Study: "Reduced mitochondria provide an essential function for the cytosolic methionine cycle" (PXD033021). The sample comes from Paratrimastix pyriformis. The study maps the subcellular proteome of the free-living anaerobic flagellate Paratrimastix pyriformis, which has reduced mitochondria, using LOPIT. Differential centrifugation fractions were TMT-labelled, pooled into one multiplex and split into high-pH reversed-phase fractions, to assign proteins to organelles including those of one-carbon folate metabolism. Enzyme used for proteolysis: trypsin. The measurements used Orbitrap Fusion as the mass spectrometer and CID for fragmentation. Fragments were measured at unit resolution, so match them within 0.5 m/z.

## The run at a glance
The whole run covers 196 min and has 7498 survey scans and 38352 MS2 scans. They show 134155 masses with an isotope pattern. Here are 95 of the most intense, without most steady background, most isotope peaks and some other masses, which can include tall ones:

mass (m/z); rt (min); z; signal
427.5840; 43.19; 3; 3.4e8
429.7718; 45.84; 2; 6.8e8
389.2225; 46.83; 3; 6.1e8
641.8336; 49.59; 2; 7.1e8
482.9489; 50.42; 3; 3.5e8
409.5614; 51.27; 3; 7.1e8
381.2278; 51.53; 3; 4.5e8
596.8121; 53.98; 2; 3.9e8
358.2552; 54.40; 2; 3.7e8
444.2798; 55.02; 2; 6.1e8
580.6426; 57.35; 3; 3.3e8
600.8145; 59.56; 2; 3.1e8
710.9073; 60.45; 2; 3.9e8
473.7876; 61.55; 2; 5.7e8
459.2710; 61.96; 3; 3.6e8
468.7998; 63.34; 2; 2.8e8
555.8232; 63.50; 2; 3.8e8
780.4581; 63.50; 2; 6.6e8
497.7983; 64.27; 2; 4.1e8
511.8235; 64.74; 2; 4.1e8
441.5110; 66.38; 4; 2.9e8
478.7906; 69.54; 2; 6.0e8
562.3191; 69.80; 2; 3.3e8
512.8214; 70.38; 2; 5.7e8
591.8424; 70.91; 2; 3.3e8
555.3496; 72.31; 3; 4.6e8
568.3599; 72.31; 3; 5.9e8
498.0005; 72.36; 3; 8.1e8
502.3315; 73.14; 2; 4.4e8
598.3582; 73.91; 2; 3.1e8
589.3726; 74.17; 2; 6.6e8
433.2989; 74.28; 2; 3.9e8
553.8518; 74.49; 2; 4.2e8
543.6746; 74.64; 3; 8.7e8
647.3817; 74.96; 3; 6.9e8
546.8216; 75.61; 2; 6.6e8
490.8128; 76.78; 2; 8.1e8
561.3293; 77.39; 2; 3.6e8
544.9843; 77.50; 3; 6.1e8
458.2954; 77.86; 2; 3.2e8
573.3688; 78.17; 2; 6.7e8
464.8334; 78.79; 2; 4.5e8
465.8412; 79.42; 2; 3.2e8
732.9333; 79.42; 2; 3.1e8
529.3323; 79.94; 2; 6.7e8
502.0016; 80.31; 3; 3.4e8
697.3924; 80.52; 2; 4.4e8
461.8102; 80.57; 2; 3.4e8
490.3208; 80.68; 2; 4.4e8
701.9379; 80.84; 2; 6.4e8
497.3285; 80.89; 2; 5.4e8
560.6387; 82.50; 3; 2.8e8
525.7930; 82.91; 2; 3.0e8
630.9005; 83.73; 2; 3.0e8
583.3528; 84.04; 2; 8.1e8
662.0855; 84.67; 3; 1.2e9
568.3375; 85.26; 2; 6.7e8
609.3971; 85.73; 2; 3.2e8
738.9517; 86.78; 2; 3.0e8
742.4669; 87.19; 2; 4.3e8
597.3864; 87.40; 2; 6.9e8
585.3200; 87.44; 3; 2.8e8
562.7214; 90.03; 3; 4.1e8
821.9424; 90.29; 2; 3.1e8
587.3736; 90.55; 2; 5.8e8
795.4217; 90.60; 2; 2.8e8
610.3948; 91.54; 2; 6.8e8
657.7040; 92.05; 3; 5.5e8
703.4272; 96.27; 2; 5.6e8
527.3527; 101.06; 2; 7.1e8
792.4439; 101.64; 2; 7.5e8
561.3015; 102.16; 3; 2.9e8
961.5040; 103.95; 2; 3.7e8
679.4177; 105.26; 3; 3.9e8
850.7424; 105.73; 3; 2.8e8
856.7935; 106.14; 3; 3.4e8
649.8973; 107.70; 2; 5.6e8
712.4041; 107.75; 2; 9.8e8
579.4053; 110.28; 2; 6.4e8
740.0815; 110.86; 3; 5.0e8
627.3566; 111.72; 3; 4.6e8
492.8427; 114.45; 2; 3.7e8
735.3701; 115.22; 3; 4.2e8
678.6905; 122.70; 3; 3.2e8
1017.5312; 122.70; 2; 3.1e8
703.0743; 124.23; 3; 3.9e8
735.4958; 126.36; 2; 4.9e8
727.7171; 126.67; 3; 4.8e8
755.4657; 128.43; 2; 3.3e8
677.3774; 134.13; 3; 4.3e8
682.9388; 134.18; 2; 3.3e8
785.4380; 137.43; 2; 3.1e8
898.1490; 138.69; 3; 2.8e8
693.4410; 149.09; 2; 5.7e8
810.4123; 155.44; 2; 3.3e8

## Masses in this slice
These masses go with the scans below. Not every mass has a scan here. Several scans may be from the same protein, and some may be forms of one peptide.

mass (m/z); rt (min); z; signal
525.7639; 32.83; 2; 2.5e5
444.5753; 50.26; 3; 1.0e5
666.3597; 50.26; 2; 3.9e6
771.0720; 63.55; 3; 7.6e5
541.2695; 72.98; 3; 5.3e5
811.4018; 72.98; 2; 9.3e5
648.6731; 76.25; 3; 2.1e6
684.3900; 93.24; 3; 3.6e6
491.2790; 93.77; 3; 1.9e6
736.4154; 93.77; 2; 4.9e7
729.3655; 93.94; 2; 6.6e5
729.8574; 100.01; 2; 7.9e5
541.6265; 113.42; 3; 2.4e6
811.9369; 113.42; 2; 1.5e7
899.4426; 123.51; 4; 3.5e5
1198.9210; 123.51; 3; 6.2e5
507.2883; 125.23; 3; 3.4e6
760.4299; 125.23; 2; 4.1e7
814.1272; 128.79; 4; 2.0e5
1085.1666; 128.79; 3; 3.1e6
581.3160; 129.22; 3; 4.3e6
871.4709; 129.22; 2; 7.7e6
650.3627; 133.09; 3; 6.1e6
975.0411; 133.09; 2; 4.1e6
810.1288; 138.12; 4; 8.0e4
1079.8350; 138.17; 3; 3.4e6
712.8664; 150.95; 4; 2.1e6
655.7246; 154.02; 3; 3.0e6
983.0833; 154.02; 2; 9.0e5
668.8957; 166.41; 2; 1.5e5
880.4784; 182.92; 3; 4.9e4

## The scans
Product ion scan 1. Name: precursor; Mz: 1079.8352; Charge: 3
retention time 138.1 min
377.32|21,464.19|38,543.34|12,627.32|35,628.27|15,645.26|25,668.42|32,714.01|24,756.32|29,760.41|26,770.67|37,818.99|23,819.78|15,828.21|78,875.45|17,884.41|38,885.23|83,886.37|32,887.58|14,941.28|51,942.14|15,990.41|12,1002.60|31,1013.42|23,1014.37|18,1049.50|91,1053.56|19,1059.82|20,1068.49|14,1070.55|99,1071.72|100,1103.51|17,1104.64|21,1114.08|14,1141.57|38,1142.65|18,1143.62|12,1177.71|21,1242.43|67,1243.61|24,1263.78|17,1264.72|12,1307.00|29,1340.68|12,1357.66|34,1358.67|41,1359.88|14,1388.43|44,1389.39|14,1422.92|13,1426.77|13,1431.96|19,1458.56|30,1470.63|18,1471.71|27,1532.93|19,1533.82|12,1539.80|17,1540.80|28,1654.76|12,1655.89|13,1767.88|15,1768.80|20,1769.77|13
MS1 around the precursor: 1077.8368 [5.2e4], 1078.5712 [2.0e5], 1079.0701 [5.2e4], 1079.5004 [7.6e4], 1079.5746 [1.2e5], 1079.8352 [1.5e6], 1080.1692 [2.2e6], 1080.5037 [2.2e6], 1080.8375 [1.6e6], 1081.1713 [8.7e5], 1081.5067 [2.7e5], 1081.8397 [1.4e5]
What each peak is: 377.32 = y(3), 464.19 = y(4), 627.32 = y(5), 628.27 = y(5) iso1, 645.26 = b(4), 714.01 = b(10)++, 756.32 = y(6), 760.41 = b(5), 875.45 = b(13)-H2O++, 884.41 = b(13)++, 885.23 = y(7), 886.37 = y(7) iso1, 941.28 = b(14)++, 1002.60 = b(7), 1013.42 = y(8), 1014.37 = y(8) iso1, 1049.50 = b(16)++, 1070.55 = y(9), 1103.51 = b(8), 1141.57 = y(10), 1142.65 = y(10) iso1, 1242.43 = y(11), 1243.61 = y(11) iso1, 1263.78 = b(9), 1264.72 = b(9) iso1, 1357.66 = y(12), 1426.77 = b(10), 1470.63 = y(13), 1539.80 = b(11), 1654.76 = b(12), 1655.89 = b(12) iso1, 1767.88 = b(13), 1768.80 = b(13) iso1
Shortlist:
  (tmt)-QTSVDNQTC(cam)YLDILDTAGQEEYSAMR (99%)
Source protein: transketolase (PAPYR_458, A0ABQ8UYJ8)

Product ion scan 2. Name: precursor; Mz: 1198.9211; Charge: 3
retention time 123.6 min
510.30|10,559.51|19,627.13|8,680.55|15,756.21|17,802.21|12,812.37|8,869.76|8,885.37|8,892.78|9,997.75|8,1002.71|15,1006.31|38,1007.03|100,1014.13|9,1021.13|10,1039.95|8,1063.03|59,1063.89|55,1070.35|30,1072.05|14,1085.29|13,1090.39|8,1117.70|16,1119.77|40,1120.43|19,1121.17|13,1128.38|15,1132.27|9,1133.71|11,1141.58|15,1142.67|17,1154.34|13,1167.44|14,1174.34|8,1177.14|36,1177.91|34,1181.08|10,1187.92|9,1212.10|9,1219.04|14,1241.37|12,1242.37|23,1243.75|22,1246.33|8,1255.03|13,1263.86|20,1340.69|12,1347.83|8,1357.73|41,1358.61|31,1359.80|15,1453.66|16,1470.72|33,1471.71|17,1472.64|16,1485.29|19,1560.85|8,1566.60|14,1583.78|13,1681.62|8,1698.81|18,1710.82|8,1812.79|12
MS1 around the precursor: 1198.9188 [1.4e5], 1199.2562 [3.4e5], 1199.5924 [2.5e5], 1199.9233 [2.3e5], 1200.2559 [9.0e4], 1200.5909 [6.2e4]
Against scan 1, the neutral mass is about 357.26 Da heavier. The peaks in common include scan 1's y(5), y(6), y(7), y(9), y(10), y(11), y(12) and y(13). Shifted by that mass, divided by the ion's charge: scan 1's b(4) to 1002.71 (b(5) here), b(5) to 1117.70 (b(6) here), b(10)++ to 892.78 (b(11)++ here), b(13)++ to 1063.03 (b(14)++ here), b(14)++ to 1119.77 (b(15)++ here).
What each peak is: 559.51 = a(1) or b(6)++, 627.13 = y(5), 680.55 = b(8)++, 756.21 = y(6), 885.37 = y(7), 892.78 = b(11)++, 997.75 = b(13)-H2O++, 1002.71 = b(5), 1006.31 = b(13)++, 1063.03 = b(14)++, 1070.35 = y(9), 1117.70 = b(6), 1119.77 = b(15)++, 1141.58 = y(10), 1177.14 = b(16)++, 1242.37 = y(11), 1357.73 = y(12), 1358.61 = y(12) iso1, 1453.66 = y(13)-NH3, 1470.72 = y(13), 1471.71 = y(13) iso1, 1566.60 = b(23)++, 1583.78 = y(14), 1681.62 = y(15)-NH3, 1698.81 = y(15), 1710.82 = b(26)++
Shortlist:
  (tmt)-K(tmt)QTSVDNQTC(cam)YLDILDTAGQEEYSAMR (99%)
Source protein: transketolase (PAPYR_458, A0ABQ8UYJ8)

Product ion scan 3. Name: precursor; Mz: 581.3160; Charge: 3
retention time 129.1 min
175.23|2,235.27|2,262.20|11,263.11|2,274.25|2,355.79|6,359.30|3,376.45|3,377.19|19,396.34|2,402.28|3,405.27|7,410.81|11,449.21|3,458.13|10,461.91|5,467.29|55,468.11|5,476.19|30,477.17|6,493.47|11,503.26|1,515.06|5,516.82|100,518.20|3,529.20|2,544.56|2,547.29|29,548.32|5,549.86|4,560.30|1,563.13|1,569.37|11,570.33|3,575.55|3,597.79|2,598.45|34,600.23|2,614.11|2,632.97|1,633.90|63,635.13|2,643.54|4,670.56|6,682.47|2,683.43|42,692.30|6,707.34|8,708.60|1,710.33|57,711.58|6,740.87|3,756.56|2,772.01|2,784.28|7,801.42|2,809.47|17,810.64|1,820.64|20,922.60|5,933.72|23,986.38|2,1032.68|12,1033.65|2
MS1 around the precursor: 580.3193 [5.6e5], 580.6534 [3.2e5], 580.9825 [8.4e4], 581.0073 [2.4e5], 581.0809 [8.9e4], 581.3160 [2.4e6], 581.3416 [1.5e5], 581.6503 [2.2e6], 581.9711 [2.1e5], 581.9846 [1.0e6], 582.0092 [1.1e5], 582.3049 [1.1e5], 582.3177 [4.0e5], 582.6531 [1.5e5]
What each peak is: 262.20 = y(2), 355.79 = y(6)++, 377.19 = y(3), 405.27 = y(7)++, 410.81 = b(6)++, 458.13 = b(7)-H2O++ or y(4)-H2O, 461.91 = y(8)++, 467.29 = b(7)++, 476.19 = y(4), 477.17 = y(4) iso1, 503.26 = b(3), 516.82 = b(8)++, 547.29 = y(5), 548.32 = y(5) iso1, 560.30 = b(4), 598.45 = b(9)++, 633.90 = b(10)++, 683.43 = b(11)++, 692.30 = y(6)-H2O, 707.34 = b(5), 710.33 = y(6), 740.87 = b(12)++, 809.47 = y(7), 810.64 = y(7) iso1, 820.64 = b(6), 922.60 = y(8), 933.72 = b(7), 1032.68 = b(8), 1033.65 = b(8) iso1
Shortlist:
  (tmt)-SGEGFLLVYAVDSR (99%)
Source protein: transketolase (PAPYR_458, A0ABQ8UYJ8)

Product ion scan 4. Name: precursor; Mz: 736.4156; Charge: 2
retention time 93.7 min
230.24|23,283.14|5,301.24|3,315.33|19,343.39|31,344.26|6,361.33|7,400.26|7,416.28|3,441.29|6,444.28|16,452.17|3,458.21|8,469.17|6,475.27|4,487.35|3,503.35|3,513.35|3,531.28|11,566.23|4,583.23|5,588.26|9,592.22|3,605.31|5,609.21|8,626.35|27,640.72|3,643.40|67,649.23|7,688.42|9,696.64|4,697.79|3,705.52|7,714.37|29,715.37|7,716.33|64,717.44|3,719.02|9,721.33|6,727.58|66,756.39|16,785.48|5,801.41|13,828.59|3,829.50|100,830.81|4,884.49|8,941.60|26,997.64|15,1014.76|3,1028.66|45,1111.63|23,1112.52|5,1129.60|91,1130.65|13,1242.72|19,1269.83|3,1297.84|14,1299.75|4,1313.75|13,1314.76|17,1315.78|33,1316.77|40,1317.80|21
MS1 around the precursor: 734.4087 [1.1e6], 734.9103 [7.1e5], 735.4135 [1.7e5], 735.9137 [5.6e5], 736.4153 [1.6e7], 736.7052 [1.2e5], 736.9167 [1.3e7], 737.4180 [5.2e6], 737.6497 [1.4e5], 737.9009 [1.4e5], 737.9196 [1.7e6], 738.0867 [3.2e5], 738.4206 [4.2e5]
What each peak is: 315.33 = a(1), 343.39 = b(1), 361.33 = y(2), 416.28 = a(2), 444.28 = b(2), 458.21 = y(3)-NH3, 475.27 = y(3), 503.35 = a(3), 513.35 = b(3)-H2O, 531.28 = b(3), 588.26 = b(4), 626.35 = y(5)-NH3, 643.40 = y(5), 688.42 = a(5), 716.33 = b(5), 717.44 = b(5) iso1, 727.58 = parent-H2O++, 756.39 = y(6), 829.50 = b(6), 884.49 = y(7), 941.60 = y(8), 997.64 = b(8), 1028.66 = y(9), 1111.63 = b(9), 1129.60 = y(10), 1130.65 = y(10) iso1, 1269.83 = a(10), 1297.84 = b(10)
Shortlist:
  (tmt)-LTSGQLPANWR (99%)
Source protein: transketolase (PAPYR_458, A0ABQ8UYJ8)

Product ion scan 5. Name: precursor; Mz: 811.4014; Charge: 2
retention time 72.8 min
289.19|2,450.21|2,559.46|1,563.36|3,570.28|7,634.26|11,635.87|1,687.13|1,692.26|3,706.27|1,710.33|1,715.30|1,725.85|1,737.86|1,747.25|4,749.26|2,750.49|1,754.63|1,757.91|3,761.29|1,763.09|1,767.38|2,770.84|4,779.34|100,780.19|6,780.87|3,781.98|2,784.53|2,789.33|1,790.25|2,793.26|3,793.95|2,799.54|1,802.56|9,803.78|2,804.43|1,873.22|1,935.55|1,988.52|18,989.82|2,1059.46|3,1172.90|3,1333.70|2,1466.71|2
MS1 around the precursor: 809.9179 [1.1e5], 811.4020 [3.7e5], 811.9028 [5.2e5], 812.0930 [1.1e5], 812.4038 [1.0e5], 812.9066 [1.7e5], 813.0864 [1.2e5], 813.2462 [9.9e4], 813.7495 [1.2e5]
What each peak is: 450.21 = y(3), 563.36 = y(4), 634.26 = y(5), 802.56 = parent-H2O++, 988.52 = b(6), 1059.46 = b(7)
Shortlist:
  (tmt)-SNQQWDALM(ox)QR (99%)
Source protein: transketolase (PAPYR_458, A0ABQ8UYJ8)

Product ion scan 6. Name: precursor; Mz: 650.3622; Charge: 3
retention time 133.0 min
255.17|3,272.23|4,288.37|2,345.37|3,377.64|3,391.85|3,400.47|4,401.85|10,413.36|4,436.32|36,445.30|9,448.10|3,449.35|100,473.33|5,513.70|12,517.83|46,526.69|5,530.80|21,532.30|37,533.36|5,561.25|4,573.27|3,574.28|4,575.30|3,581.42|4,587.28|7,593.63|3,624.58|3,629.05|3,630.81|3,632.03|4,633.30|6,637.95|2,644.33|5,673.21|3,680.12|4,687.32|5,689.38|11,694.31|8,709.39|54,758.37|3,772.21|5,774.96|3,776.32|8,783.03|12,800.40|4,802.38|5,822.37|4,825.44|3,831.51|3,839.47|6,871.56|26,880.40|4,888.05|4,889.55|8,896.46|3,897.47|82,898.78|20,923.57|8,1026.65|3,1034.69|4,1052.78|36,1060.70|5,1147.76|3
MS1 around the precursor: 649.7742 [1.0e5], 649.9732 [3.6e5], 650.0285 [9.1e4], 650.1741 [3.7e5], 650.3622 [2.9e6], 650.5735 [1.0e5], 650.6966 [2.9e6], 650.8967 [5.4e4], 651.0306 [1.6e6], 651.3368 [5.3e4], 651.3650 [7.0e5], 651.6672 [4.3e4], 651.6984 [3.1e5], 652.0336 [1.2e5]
What each peak is: 401.85 = b(5)++, 445.30 = b(6)++, 448.10 = b(2), 449.35 = y(8)++, 517.83 = b(7)-H2O++, 530.80 = y(9)++, 561.25 = b(3), 574.28 = y(10)++, 630.81 = y(11)++, 687.32 = y(6), 689.38 = b(4) or b(10)++, 800.40 = y(7), 802.38 = b(5), 871.56 = b(6)-H2O, 889.55 = b(6), 897.47 = y(8), 1052.78 = b(7), 1060.70 = y(9)
Shortlist:
  (tmt)-SMLQISYPIDNGIIR (99%)
Source protein: Actin-related protein 2 (PAPYR_10373, A0ABQ8U604)

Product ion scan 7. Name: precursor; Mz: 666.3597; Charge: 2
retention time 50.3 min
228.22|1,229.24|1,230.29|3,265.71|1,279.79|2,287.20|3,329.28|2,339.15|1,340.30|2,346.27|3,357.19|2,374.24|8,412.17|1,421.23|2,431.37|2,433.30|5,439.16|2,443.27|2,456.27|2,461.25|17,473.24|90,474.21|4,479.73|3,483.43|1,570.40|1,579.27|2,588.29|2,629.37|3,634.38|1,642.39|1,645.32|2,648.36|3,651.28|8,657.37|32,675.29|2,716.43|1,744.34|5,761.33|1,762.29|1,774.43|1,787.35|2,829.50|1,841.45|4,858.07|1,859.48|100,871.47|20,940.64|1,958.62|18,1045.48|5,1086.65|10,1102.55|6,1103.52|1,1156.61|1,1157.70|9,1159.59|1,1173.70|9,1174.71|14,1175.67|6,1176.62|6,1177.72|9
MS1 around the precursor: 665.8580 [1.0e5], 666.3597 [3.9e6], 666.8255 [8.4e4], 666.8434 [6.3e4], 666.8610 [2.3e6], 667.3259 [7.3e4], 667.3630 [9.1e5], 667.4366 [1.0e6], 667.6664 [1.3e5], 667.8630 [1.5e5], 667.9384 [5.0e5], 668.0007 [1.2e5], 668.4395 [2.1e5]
What each peak is: 287.20 = b(1), 346.27 = a(2), 374.24 = y(3) or b(2), 433.30 = a(3), 443.27 = b(3)-H2O, 456.27 = y(4)-NH3, 461.25 = b(3), 473.24 = y(4), 474.21 = y(4) iso1, 479.73 = y(9)++, 588.29 = y(5), 629.37 = a(5), 675.29 = y(6), 744.34 = b(6), 841.45 = b(7)-H2O, 859.48 = b(7), 871.47 = y(8), 958.62 = y(9) or b(8), 1045.48 = y(10), 1086.65 = b(9), 1157.70 = b(10)
Shortlist:
  (tmt)-GSSPVSDVQAR (99%)
Source protein: Uncharacterized protein (PAPYR_1220, A0ABQ8UU40)

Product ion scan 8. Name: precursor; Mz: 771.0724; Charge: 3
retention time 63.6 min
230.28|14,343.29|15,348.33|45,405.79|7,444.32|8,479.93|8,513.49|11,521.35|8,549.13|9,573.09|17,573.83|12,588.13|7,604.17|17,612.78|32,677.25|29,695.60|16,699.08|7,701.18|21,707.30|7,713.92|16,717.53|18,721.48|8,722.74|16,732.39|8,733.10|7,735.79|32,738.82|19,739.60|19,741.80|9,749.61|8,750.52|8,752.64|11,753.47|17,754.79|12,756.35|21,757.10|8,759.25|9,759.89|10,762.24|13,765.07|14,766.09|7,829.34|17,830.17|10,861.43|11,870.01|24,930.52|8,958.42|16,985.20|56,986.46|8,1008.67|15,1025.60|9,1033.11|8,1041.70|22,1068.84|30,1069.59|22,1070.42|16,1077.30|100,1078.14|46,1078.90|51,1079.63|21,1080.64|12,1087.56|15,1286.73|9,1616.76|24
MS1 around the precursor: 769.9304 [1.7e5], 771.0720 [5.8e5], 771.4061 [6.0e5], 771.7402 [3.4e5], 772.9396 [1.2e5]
What each peak is: 343.29 = b(1), 348.33 = y(3)++, 405.79 = y(4)++, 444.32 = b(2), 513.49 = y(6)++, 549.13 = y(7)++, 573.09 = b(3), 612.78 = y(8)++, 677.25 = y(9)++ or y(3)-H2O, 701.18 = b(4), 741.80 = y(10)++, 765.07 = parent-H2O+++, 829.34 = b(5), 830.17 = b(5) iso1, 870.01 = y(12)++, 930.52 = a(6), 958.42 = b(6), 985.20 = y(14)++, 1025.60 = y(6), 1068.84 = b(14)++, 1087.56 = b(7), 1286.73 = b(9), 1616.76 = b(12)
Shortlist:
  (tmt)-LTEQQEEQASQDYK(tmt)R (99%)
Source protein: IQ motif (PAPYR_3025, A0ABQ8UNM7)

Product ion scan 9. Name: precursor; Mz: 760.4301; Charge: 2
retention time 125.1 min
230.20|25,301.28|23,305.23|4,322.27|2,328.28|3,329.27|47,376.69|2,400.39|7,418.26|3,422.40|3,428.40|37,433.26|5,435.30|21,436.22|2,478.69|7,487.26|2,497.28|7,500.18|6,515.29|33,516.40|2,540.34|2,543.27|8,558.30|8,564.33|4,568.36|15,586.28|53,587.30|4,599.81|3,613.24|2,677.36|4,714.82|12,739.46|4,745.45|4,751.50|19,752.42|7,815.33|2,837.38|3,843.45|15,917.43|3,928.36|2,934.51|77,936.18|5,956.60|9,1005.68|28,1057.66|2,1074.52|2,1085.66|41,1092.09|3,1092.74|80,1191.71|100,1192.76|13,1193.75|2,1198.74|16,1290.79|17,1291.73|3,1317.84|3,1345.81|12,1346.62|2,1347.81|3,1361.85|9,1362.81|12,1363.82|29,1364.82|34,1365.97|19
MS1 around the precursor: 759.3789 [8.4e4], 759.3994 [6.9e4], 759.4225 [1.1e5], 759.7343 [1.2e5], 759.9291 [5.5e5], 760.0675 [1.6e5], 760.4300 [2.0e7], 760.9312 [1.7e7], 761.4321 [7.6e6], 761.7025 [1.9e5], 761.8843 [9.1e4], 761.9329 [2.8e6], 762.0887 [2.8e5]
What each peak is: 301.28 = a(1), 305.23 = y(2)-NH3, 322.27 = y(2), 329.27 = b(1), 400.39 = a(2), 418.26 = y(3)-NH3, 428.40 = b(2), 435.30 = y(3), 436.22 = y(3) iso1, 497.28 = b(3)-H2O, 515.29 = b(3), 516.40 = b(3) iso1, 564.33 = y(4), 568.36 = b(4)-H2O, 586.28 = b(4), 587.30 = b(4) iso1, 677.36 = y(5), 751.50 = parent-H2O++, 837.38 = y(6), 843.45 = b(6), 917.43 = y(7)-NH3, 934.51 = y(7), 956.60 = b(7), 1005.68 = y(8), 1057.66 = a(8), 1074.52 = y(9)-H2O, 1085.66 = b(8), 1092.74 = y(9), 1191.71 = y(10), 1192.76 = y(10) iso1, 1198.74 = b(9), 1317.84 = a(10), 1345.81 = b(10), 1346.62 = b(10) iso1
Shortlist:
  (tmt)-VVSAPC(cam)LELFR (99%)
Source protein: transketolase (PAPYR_458, A0ABQ8UYJ8)

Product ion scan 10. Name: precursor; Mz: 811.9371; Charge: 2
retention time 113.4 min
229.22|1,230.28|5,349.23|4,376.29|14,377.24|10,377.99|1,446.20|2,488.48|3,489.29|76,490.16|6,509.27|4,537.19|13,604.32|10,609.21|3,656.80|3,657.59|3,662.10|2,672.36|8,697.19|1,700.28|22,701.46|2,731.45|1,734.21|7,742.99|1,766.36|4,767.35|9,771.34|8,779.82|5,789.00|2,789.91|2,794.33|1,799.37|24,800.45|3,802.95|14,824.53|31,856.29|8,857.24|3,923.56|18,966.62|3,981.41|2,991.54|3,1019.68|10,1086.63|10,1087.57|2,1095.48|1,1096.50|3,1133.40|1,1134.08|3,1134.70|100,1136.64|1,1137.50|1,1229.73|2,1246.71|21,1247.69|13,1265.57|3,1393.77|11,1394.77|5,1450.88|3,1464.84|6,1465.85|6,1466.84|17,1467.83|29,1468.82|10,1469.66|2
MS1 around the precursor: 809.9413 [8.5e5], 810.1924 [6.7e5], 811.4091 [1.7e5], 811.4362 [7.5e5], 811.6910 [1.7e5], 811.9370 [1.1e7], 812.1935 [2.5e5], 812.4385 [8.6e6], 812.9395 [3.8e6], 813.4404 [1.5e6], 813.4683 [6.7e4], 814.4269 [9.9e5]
What each peak is: 349.23 = a(1), 376.29 = y(1), 489.29 = y(2), 490.16 = y(2) iso1, 509.27 = a(2), 537.19 = b(2), 604.32 = y(3), 672.36 = a(3), 700.28 = b(3), 701.46 = b(3) iso1, 767.35 = y(4), 771.34 = a(4), 799.37 = b(4), 800.45 = b(4) iso1, 802.95 = parent-H2O++, 824.53 = y(5), 856.29 = b(5), 857.24 = b(5) iso1, 923.56 = y(6), 991.54 = a(6), 1019.68 = b(6), 1086.63 = y(7), 1087.57 = y(7) iso1, 1134.70 = b(7), 1246.71 = y(8)
Shortlist:
  (tmt)-FC(cam)YVGYDLK(tmt) (99%)
Source protein: Actin-related protein 2 (PAPYR_10373, A0ABQ8U604)

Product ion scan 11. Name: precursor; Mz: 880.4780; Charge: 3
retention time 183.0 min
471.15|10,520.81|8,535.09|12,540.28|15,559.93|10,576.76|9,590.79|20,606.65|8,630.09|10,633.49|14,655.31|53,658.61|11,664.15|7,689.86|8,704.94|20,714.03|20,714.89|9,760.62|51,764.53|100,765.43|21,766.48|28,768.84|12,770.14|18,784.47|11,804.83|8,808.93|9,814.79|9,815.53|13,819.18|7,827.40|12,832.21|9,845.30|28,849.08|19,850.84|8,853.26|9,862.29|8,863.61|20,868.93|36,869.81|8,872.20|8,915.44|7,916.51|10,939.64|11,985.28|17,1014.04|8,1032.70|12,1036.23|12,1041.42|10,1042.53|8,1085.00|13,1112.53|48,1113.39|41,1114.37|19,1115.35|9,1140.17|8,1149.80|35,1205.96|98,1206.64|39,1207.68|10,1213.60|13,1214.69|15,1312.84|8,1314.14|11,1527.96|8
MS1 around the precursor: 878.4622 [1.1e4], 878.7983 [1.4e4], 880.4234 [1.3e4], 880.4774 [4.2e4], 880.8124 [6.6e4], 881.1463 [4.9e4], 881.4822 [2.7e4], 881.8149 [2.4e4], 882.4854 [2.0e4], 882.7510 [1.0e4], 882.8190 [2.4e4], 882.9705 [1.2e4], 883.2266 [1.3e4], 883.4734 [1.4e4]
What each peak is: 520.81 = b(8)++, 704.94 = b(12)-H2O++, 714.03 = b(12)++, 764.53 = b(13)++, 939.64 = b(7), 1112.53 = y(11), 1113.39 = y(11) iso1, 1140.17 = b(21)-H2O++, 1205.96 = b(22)++, 1213.60 = y(12), 1312.84 = y(13), 1527.96 = b(13)
Shortlist:
  (tmt)-ADLILIATGTEVTPC(cam)VEAAAALPN (60%)
Source protein: transketolase (PAPYR_458, A0ABQ8UYJ8), if the peptide is right

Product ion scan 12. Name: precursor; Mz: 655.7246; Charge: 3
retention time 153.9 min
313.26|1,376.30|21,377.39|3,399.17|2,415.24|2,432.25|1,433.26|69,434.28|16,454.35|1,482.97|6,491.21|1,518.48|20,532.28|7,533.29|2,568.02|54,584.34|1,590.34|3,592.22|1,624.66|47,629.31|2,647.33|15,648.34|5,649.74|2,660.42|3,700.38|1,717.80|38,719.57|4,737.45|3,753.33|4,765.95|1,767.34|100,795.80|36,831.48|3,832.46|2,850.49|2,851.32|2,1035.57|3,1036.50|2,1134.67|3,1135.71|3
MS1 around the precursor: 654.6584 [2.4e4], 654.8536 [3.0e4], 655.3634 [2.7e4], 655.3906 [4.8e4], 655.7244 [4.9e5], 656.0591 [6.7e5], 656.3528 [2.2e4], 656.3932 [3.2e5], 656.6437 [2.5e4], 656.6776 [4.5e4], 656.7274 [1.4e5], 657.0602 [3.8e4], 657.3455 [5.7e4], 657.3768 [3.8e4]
What each peak is: 376.30 = y(1), 377.39 = y(1) iso1, 415.24 = y(2)-H2O, 433.26 = y(2), 434.28 = y(2) iso1, 482.97 = b(7)++, 518.48 = b(8)++, 532.28 = y(3), 533.29 = y(3) iso1, 568.02 = b(9)++, 590.34 = b(3), 624.66 = b(10)++, 647.33 = y(4), 648.34 = y(4) iso1, 649.74 = parent-H2O+++, 717.80 = b(12)++, 737.45 = b(4), 767.34 = b(13)++, 795.80 = b(14)++, 831.48 = y(6), 850.49 = b(5), 1035.57 = b(8), 1036.50 = b(8) iso1, 1134.67 = b(9), 1135.71 = b(9) iso1
Shortlist:
  (tmt)-NFVFLGGAVLADVGK(tmt) (99%)
Source protein: Actin-related protein 2 (PAPYR_10373, A0ABQ8U604)

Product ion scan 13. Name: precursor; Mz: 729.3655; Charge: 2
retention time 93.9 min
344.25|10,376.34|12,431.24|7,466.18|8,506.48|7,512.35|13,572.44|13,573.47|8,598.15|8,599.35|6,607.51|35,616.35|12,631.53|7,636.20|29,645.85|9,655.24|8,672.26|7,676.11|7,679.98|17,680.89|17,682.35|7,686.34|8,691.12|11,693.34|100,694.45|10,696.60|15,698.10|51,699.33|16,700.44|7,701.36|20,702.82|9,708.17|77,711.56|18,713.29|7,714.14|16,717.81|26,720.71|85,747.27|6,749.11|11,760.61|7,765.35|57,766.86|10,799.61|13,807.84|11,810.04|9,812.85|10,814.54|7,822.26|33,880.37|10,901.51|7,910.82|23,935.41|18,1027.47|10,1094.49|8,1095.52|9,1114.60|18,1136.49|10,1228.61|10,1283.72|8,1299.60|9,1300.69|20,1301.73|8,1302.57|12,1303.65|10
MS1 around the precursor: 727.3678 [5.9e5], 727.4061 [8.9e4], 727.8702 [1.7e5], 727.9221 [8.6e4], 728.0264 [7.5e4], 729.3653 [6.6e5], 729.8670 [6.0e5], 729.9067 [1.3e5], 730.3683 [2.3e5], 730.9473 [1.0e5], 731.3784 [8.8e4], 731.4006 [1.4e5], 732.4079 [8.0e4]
What each peak is: 344.25 = b(1), 431.24 = b(2), 636.20 = y(5), 676.11 = b(4)-NH3, 693.34 = b(4), 694.45 = b(4) iso1, 720.71 = parent-H2O++, 747.27 = y(6)-H2O, 765.35 = y(6), 822.26 = b(5), 880.37 = y(7), 935.41 = b(6), 1027.47 = y(8), 1114.60 = y(9), 1136.49 = b(8), 1283.72 = b(9)
Shortlist:
  (tmt)-NSFDEISNFR (99%)
Source protein: transketolase (PAPYR_458, A0ABQ8UYJ8)

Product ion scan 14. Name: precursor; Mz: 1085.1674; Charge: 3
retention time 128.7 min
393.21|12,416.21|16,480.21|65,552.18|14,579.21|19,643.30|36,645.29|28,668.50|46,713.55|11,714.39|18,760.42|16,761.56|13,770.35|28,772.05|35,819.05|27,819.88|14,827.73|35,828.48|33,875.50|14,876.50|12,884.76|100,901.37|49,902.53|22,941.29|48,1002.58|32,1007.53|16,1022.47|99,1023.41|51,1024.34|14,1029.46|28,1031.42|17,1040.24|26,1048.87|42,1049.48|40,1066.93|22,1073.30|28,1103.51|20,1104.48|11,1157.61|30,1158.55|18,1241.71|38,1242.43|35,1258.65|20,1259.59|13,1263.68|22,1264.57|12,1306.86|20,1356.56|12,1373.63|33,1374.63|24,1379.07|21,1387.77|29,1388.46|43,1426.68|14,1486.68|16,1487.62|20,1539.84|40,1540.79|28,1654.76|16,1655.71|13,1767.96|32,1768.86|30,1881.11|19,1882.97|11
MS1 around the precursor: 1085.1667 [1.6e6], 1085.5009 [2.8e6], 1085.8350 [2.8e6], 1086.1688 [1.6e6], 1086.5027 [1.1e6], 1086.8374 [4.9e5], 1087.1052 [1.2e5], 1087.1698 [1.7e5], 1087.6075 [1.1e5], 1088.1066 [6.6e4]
Compared with scan 1, the neutral mass is about 16.00 Da heavier. The peaks in common include that scan's b(8), b(9), b(10), b(11), b(12), b(13), b(13)++ and b(14)++. Shifted by that mass: scan 1's y(3) to 393.21, y(4) to 480.21, y(5) to 643.30, y(7) to 901.37, y(8) to 1029.46.
What each peak is: 393.21 = y(3), 480.21 = y(4), 579.21 = y(10)++, 643.30 = y(5), 645.29 = b(4), 760.42 = b(5), 875.50 = b(13)-H2O++, 884.76 = b(13)++, 901.37 = y(7), 902.53 = y(7) iso1, 941.29 = b(14)++, 1002.58 = b(7), 1029.46 = y(8), 1040.24 = b(16)-H2O++, 1048.87 = b(16)++, 1103.51 = b(8), 1104.48 = b(8) iso1, 1157.61 = y(10), 1158.55 = y(10) iso1, 1241.71 = b(20)++, 1258.65 = y(11), 1259.59 = y(11) iso1, 1263.68 = b(9), 1264.57 = b(9) iso1, 1356.56 = y(12)-NH3, 1373.63 = y(12), 1374.63 = y(12) iso1, 1387.77 = b(22)++, 1426.68 = b(10), 1486.68 = y(13), 1539.84 = b(11), 1540.79 = b(11) iso1, 1654.76 = b(12), 1655.71 = b(12) iso1, 1767.96 = b(13), 1768.86 = b(13) iso1, 1881.11 = b(14)
Shortlist:
  (tmt)-QTSVDNQTC(cam)YLDILDTAGQEEYSAM(ox)R (99%)
Source protein: transketolase (PAPYR_458, A0ABQ8UYJ8)

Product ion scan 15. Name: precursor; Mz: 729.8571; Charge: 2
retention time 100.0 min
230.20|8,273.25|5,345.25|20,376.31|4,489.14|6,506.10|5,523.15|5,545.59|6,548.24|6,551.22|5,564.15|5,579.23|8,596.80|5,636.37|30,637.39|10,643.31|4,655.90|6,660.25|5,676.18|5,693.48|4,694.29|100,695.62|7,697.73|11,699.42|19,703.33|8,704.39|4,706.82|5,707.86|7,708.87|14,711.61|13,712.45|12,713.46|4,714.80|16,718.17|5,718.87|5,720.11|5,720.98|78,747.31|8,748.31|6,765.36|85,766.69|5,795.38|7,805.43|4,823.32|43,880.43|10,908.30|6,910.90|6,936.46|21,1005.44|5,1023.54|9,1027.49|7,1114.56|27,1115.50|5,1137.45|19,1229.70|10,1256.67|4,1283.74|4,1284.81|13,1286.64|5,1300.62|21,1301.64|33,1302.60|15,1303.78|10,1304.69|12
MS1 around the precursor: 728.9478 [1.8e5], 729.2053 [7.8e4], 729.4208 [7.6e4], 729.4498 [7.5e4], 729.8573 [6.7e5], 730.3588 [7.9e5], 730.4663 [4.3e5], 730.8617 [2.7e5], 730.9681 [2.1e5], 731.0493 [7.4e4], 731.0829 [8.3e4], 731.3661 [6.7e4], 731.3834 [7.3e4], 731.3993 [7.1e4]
Against scan 13, the neutral mass is about 0.98 Da heavier. Recurring here: scan 13's y(5), y(6), y(7), y(8) and y(9).
What each peak is: 345.25 = b(1), 523.15 = y(4), 551.22 = a(3), 579.23 = b(3), 636.37 = y(5), 637.39 = y(5) iso1, 694.29 = b(4), 720.98 = parent-H2O++, 747.31 = y(6)-H2O, 765.36 = y(6), 795.38 = a(5), 805.43 = b(5)-H2O, 823.32 = b(5), 880.43 = y(7), 936.46 = b(6), 1005.44 = b(7)-H2O, 1023.54 = b(7), 1027.49 = y(8), 1114.56 = y(9), 1115.50 = y(9) iso1, 1137.45 = b(8), 1256.67 = a(9)
Shortlist:
  (tmt)-N(deam)SFDEISNFR (99%)
Source protein: transketolase (PAPYR_458, A0ABQ8UYJ8)

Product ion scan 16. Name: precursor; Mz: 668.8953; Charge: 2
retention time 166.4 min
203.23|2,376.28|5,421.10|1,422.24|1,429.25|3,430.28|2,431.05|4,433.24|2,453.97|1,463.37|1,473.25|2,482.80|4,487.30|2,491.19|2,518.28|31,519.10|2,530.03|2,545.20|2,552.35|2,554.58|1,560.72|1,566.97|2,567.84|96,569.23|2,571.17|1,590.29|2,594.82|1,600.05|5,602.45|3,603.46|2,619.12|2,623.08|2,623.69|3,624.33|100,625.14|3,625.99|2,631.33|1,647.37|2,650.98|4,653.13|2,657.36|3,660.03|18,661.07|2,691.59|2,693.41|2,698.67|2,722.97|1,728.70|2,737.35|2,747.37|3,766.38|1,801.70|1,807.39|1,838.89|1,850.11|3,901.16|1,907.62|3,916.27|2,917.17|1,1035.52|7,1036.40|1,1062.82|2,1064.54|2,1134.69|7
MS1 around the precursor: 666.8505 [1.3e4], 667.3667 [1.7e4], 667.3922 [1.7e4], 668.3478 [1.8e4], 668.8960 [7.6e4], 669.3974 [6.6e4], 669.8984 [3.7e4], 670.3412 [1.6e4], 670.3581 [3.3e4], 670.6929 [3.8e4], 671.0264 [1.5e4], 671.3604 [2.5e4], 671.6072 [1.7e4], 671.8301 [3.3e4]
What each peak is: 473.25 = b(2)-H2O, 660.03 = parent-H2O++, 747.37 = y(8), 907.62 = b(6), 1035.52 = b(8), 1036.40 = b(8) iso1, 1134.69 = b(9)
Shortlist:
  (tmt)-NFVFLGGAVLA (90%)
Source protein: Actin-related protein 2 (PAPYR_10373, A0ABQ8U604)

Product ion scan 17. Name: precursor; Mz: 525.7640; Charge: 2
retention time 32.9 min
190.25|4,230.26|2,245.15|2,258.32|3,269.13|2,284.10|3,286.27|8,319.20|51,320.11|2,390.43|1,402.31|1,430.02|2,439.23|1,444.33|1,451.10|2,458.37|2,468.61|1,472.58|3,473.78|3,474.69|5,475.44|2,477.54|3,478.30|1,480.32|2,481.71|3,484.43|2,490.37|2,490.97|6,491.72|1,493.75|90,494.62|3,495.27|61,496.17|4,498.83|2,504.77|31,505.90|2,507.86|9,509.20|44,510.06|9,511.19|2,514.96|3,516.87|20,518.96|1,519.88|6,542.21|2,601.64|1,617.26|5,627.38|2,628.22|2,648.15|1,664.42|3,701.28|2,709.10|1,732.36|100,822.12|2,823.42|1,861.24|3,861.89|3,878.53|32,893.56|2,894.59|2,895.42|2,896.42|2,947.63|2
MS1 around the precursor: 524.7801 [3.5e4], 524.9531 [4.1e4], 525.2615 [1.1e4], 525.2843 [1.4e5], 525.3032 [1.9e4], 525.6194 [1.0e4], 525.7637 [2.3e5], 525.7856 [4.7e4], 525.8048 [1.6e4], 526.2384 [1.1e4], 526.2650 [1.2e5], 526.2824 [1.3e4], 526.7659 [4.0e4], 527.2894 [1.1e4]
What each peak is: none
Shortlist: no reliable match

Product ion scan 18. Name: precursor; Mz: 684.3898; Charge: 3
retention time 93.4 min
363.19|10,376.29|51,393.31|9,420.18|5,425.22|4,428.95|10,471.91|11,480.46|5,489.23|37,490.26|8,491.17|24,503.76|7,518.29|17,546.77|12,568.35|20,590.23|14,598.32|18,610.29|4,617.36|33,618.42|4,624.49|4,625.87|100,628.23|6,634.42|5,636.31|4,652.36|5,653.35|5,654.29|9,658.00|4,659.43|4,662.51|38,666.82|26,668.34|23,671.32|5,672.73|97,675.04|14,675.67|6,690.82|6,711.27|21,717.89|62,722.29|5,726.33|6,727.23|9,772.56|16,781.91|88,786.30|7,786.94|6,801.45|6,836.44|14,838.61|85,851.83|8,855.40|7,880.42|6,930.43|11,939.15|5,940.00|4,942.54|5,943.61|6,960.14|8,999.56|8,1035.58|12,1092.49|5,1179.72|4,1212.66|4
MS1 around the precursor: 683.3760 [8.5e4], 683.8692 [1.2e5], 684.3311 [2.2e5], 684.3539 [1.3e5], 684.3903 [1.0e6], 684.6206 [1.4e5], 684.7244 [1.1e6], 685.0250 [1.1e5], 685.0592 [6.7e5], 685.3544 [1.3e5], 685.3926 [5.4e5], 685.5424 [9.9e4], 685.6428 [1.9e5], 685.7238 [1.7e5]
What each peak is: 376.29 = y(1), 489.23 = y(2), 490.26 = y(2) iso1, 503.76 = b(8)++, 568.35 = b(9)++, 610.29 = b(4), 617.36 = y(3), 618.42 = y(3) iso1, 625.87 = b(10)++, 672.73 = y(10)++, 717.89 = b(12)++, 781.91 = b(13)++, 801.45 = y(5), 838.61 = b(14)++
Shortlist:
  (tmt)-VHGSPLGEEDIAQLK(tmt) (99%)
Source protein: transketolase (PAPYR_458, A0ABQ8UYJ8)

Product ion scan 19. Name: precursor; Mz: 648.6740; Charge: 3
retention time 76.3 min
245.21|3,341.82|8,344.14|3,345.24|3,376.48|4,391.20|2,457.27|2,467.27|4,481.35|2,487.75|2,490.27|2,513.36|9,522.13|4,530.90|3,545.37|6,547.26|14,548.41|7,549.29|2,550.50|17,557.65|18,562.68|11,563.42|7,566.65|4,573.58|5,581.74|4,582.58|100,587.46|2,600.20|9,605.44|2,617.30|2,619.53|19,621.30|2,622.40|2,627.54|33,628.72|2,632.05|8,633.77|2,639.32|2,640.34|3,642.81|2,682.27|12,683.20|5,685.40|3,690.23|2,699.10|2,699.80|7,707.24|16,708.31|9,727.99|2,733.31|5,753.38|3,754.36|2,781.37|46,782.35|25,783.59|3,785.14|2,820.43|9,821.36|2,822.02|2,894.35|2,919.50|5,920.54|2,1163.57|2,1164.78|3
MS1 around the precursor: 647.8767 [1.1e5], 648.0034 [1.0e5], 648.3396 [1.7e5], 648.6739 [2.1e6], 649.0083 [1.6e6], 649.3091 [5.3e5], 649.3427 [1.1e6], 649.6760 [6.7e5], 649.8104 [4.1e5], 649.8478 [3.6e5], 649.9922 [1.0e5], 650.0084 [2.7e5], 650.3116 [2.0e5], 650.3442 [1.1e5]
What each peak is: 341.82 = b(4)++, 490.27 = y(2), 513.36 = b(7)++, 545.37 = b(3), 547.26 = y(3), 562.68 = b(8)++, 582.58 = y(8)++, 619.53 = b(9)++, 632.05 = y(9)++, 682.27 = b(4), 683.20 = b(4) iso1, 707.24 = y(4), 708.31 = y(4) iso1, 753.38 = a(5), 781.37 = b(5), 782.35 = b(5) iso1, 820.43 = y(5), 821.36 = y(5) iso1, 919.50 = y(6), 920.54 = y(6) iso1, 1163.57 = y(8)
Shortlist:
  (tmt)-DAEHVPM(ox)VLC(cam)GNK(tmt) (99%)
Source protein: transketolase (PAPYR_458, A0ABQ8UYJ8)

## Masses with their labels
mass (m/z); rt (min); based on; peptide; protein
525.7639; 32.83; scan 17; unassigned; -
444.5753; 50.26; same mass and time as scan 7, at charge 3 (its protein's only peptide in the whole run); (tmt)-GSSPVSDVQAR; Uncharacterized protein (A0ABQ8UU40) (rests on one peptide)
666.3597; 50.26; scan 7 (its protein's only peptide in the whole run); (tmt)-GSSPVSDVQAR; Uncharacterized protein (A0ABQ8UU40) (rests on one peptide)
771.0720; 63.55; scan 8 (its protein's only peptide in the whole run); (tmt)-LTEQQEEQASQDYK(tmt)R; IQ motif (A0ABQ8UNM7) (rests on one peptide)
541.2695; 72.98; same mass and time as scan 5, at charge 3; (tmt)-SNQQWDALM(ox)QR; transketolase (A0ABQ8UYJ8)
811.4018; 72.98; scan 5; (tmt)-SNQQWDALM(ox)QR; transketolase (A0ABQ8UYJ8)
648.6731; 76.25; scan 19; (tmt)-DAEHVPM(ox)VLC(cam)GNK(tmt); transketolase (A0ABQ8UYJ8)
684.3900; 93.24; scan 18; (tmt)-VHGSPLGEEDIAQLK(tmt); transketolase (A0ABQ8UYJ8)
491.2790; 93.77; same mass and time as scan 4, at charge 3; (tmt)-LTSGQLPANWR; transketolase (A0ABQ8UYJ8)
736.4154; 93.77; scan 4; (tmt)-LTSGQLPANWR; transketolase (A0ABQ8UYJ8)
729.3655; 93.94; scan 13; (tmt)-NSFDEISNFR; transketolase (A0ABQ8UYJ8)
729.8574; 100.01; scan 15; (tmt)-N(deam)SFDEISNFR; transketolase (A0ABQ8UYJ8)
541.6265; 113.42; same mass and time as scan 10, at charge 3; (tmt)-FC(cam)YVGYDLK(tmt); Actin-related protein 2 (A0ABQ8U604)
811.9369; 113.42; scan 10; (tmt)-FC(cam)YVGYDLK(tmt); Actin-related protein 2 (A0ABQ8U604)
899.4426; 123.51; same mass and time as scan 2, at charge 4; (tmt)-K(tmt)QTSVDNQTC(cam)YLDILDTAGQEEYSAMR; transketolase (A0ABQ8UYJ8)
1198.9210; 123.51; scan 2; (tmt)-K(tmt)QTSVDNQTC(cam)YLDILDTAGQEEYSAMR; transketolase (A0ABQ8UYJ8)
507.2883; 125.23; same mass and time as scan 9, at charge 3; (tmt)-VVSAPC(cam)LELFR; transketolase (A0ABQ8UYJ8)
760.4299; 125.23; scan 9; (tmt)-VVSAPC(cam)LELFR; transketolase (A0ABQ8UYJ8)
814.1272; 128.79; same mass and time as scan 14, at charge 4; (tmt)-QTSVDNQTC(cam)YLDILDTAGQEEYSAM(ox)R; transketolase (A0ABQ8UYJ8)
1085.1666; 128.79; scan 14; (tmt)-QTSVDNQTC(cam)YLDILDTAGQEEYSAM(ox)R; transketolase (A0ABQ8UYJ8)
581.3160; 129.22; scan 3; (tmt)-SGEGFLLVYAVDSR; transketolase (A0ABQ8UYJ8)
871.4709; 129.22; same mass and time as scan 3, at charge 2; (tmt)-SGEGFLLVYAVDSR; transketolase (A0ABQ8UYJ8)
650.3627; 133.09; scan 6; (tmt)-SMLQISYPIDNGIIR; Actin-related protein 2 (A0ABQ8U604)
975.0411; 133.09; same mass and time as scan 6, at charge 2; (tmt)-SMLQISYPIDNGIIR; Actin-related protein 2 (A0ABQ8U604)
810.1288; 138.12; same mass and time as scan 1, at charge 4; (tmt)-QTSVDNQTC(cam)YLDILDTAGQEEYSAMR; transketolase (A0ABQ8UYJ8)
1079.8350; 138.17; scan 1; (tmt)-QTSVDNQTC(cam)YLDILDTAGQEEYSAMR; transketolase (A0ABQ8UYJ8)
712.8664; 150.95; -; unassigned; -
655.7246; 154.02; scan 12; (tmt)-NFVFLGGAVLADVGK(tmt); Actin-related protein 2 (A0ABQ8U604)
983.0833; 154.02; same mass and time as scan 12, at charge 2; (tmt)-NFVFLGGAVLADVGK(tmt); Actin-related protein 2 (A0ABQ8U604)
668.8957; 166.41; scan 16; (tmt)-NFVFLGGAVLA; Actin-related protein 2 (A0ABQ8U604)
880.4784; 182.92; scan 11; (tmt)-ADLILIATGTEVTPC(cam)VEAAAALPN (uncertain); transketolase (A0ABQ8UYJ8), if the peptide is right

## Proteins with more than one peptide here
- Scans 1, 2, 3, 4, 5, 9, 13, 14, 15, 18 and 19: 9 peptides of transketolase (PAPYR_458, A0ABQ8UYJ8). These scans cover residues 12-38, 44-67, 75-87, 434-448, 485-495, 510-520 and 756-766 of its 854 residues. Scan 11 may belong here too.
- Scans 6, 10, 12 and 16: 4 peptides of Actin-related protein 2 (PAPYR_10373, A0ABQ8U604). These scans cover residues 80-94, 232-240 and 364-378 of its 399 residues.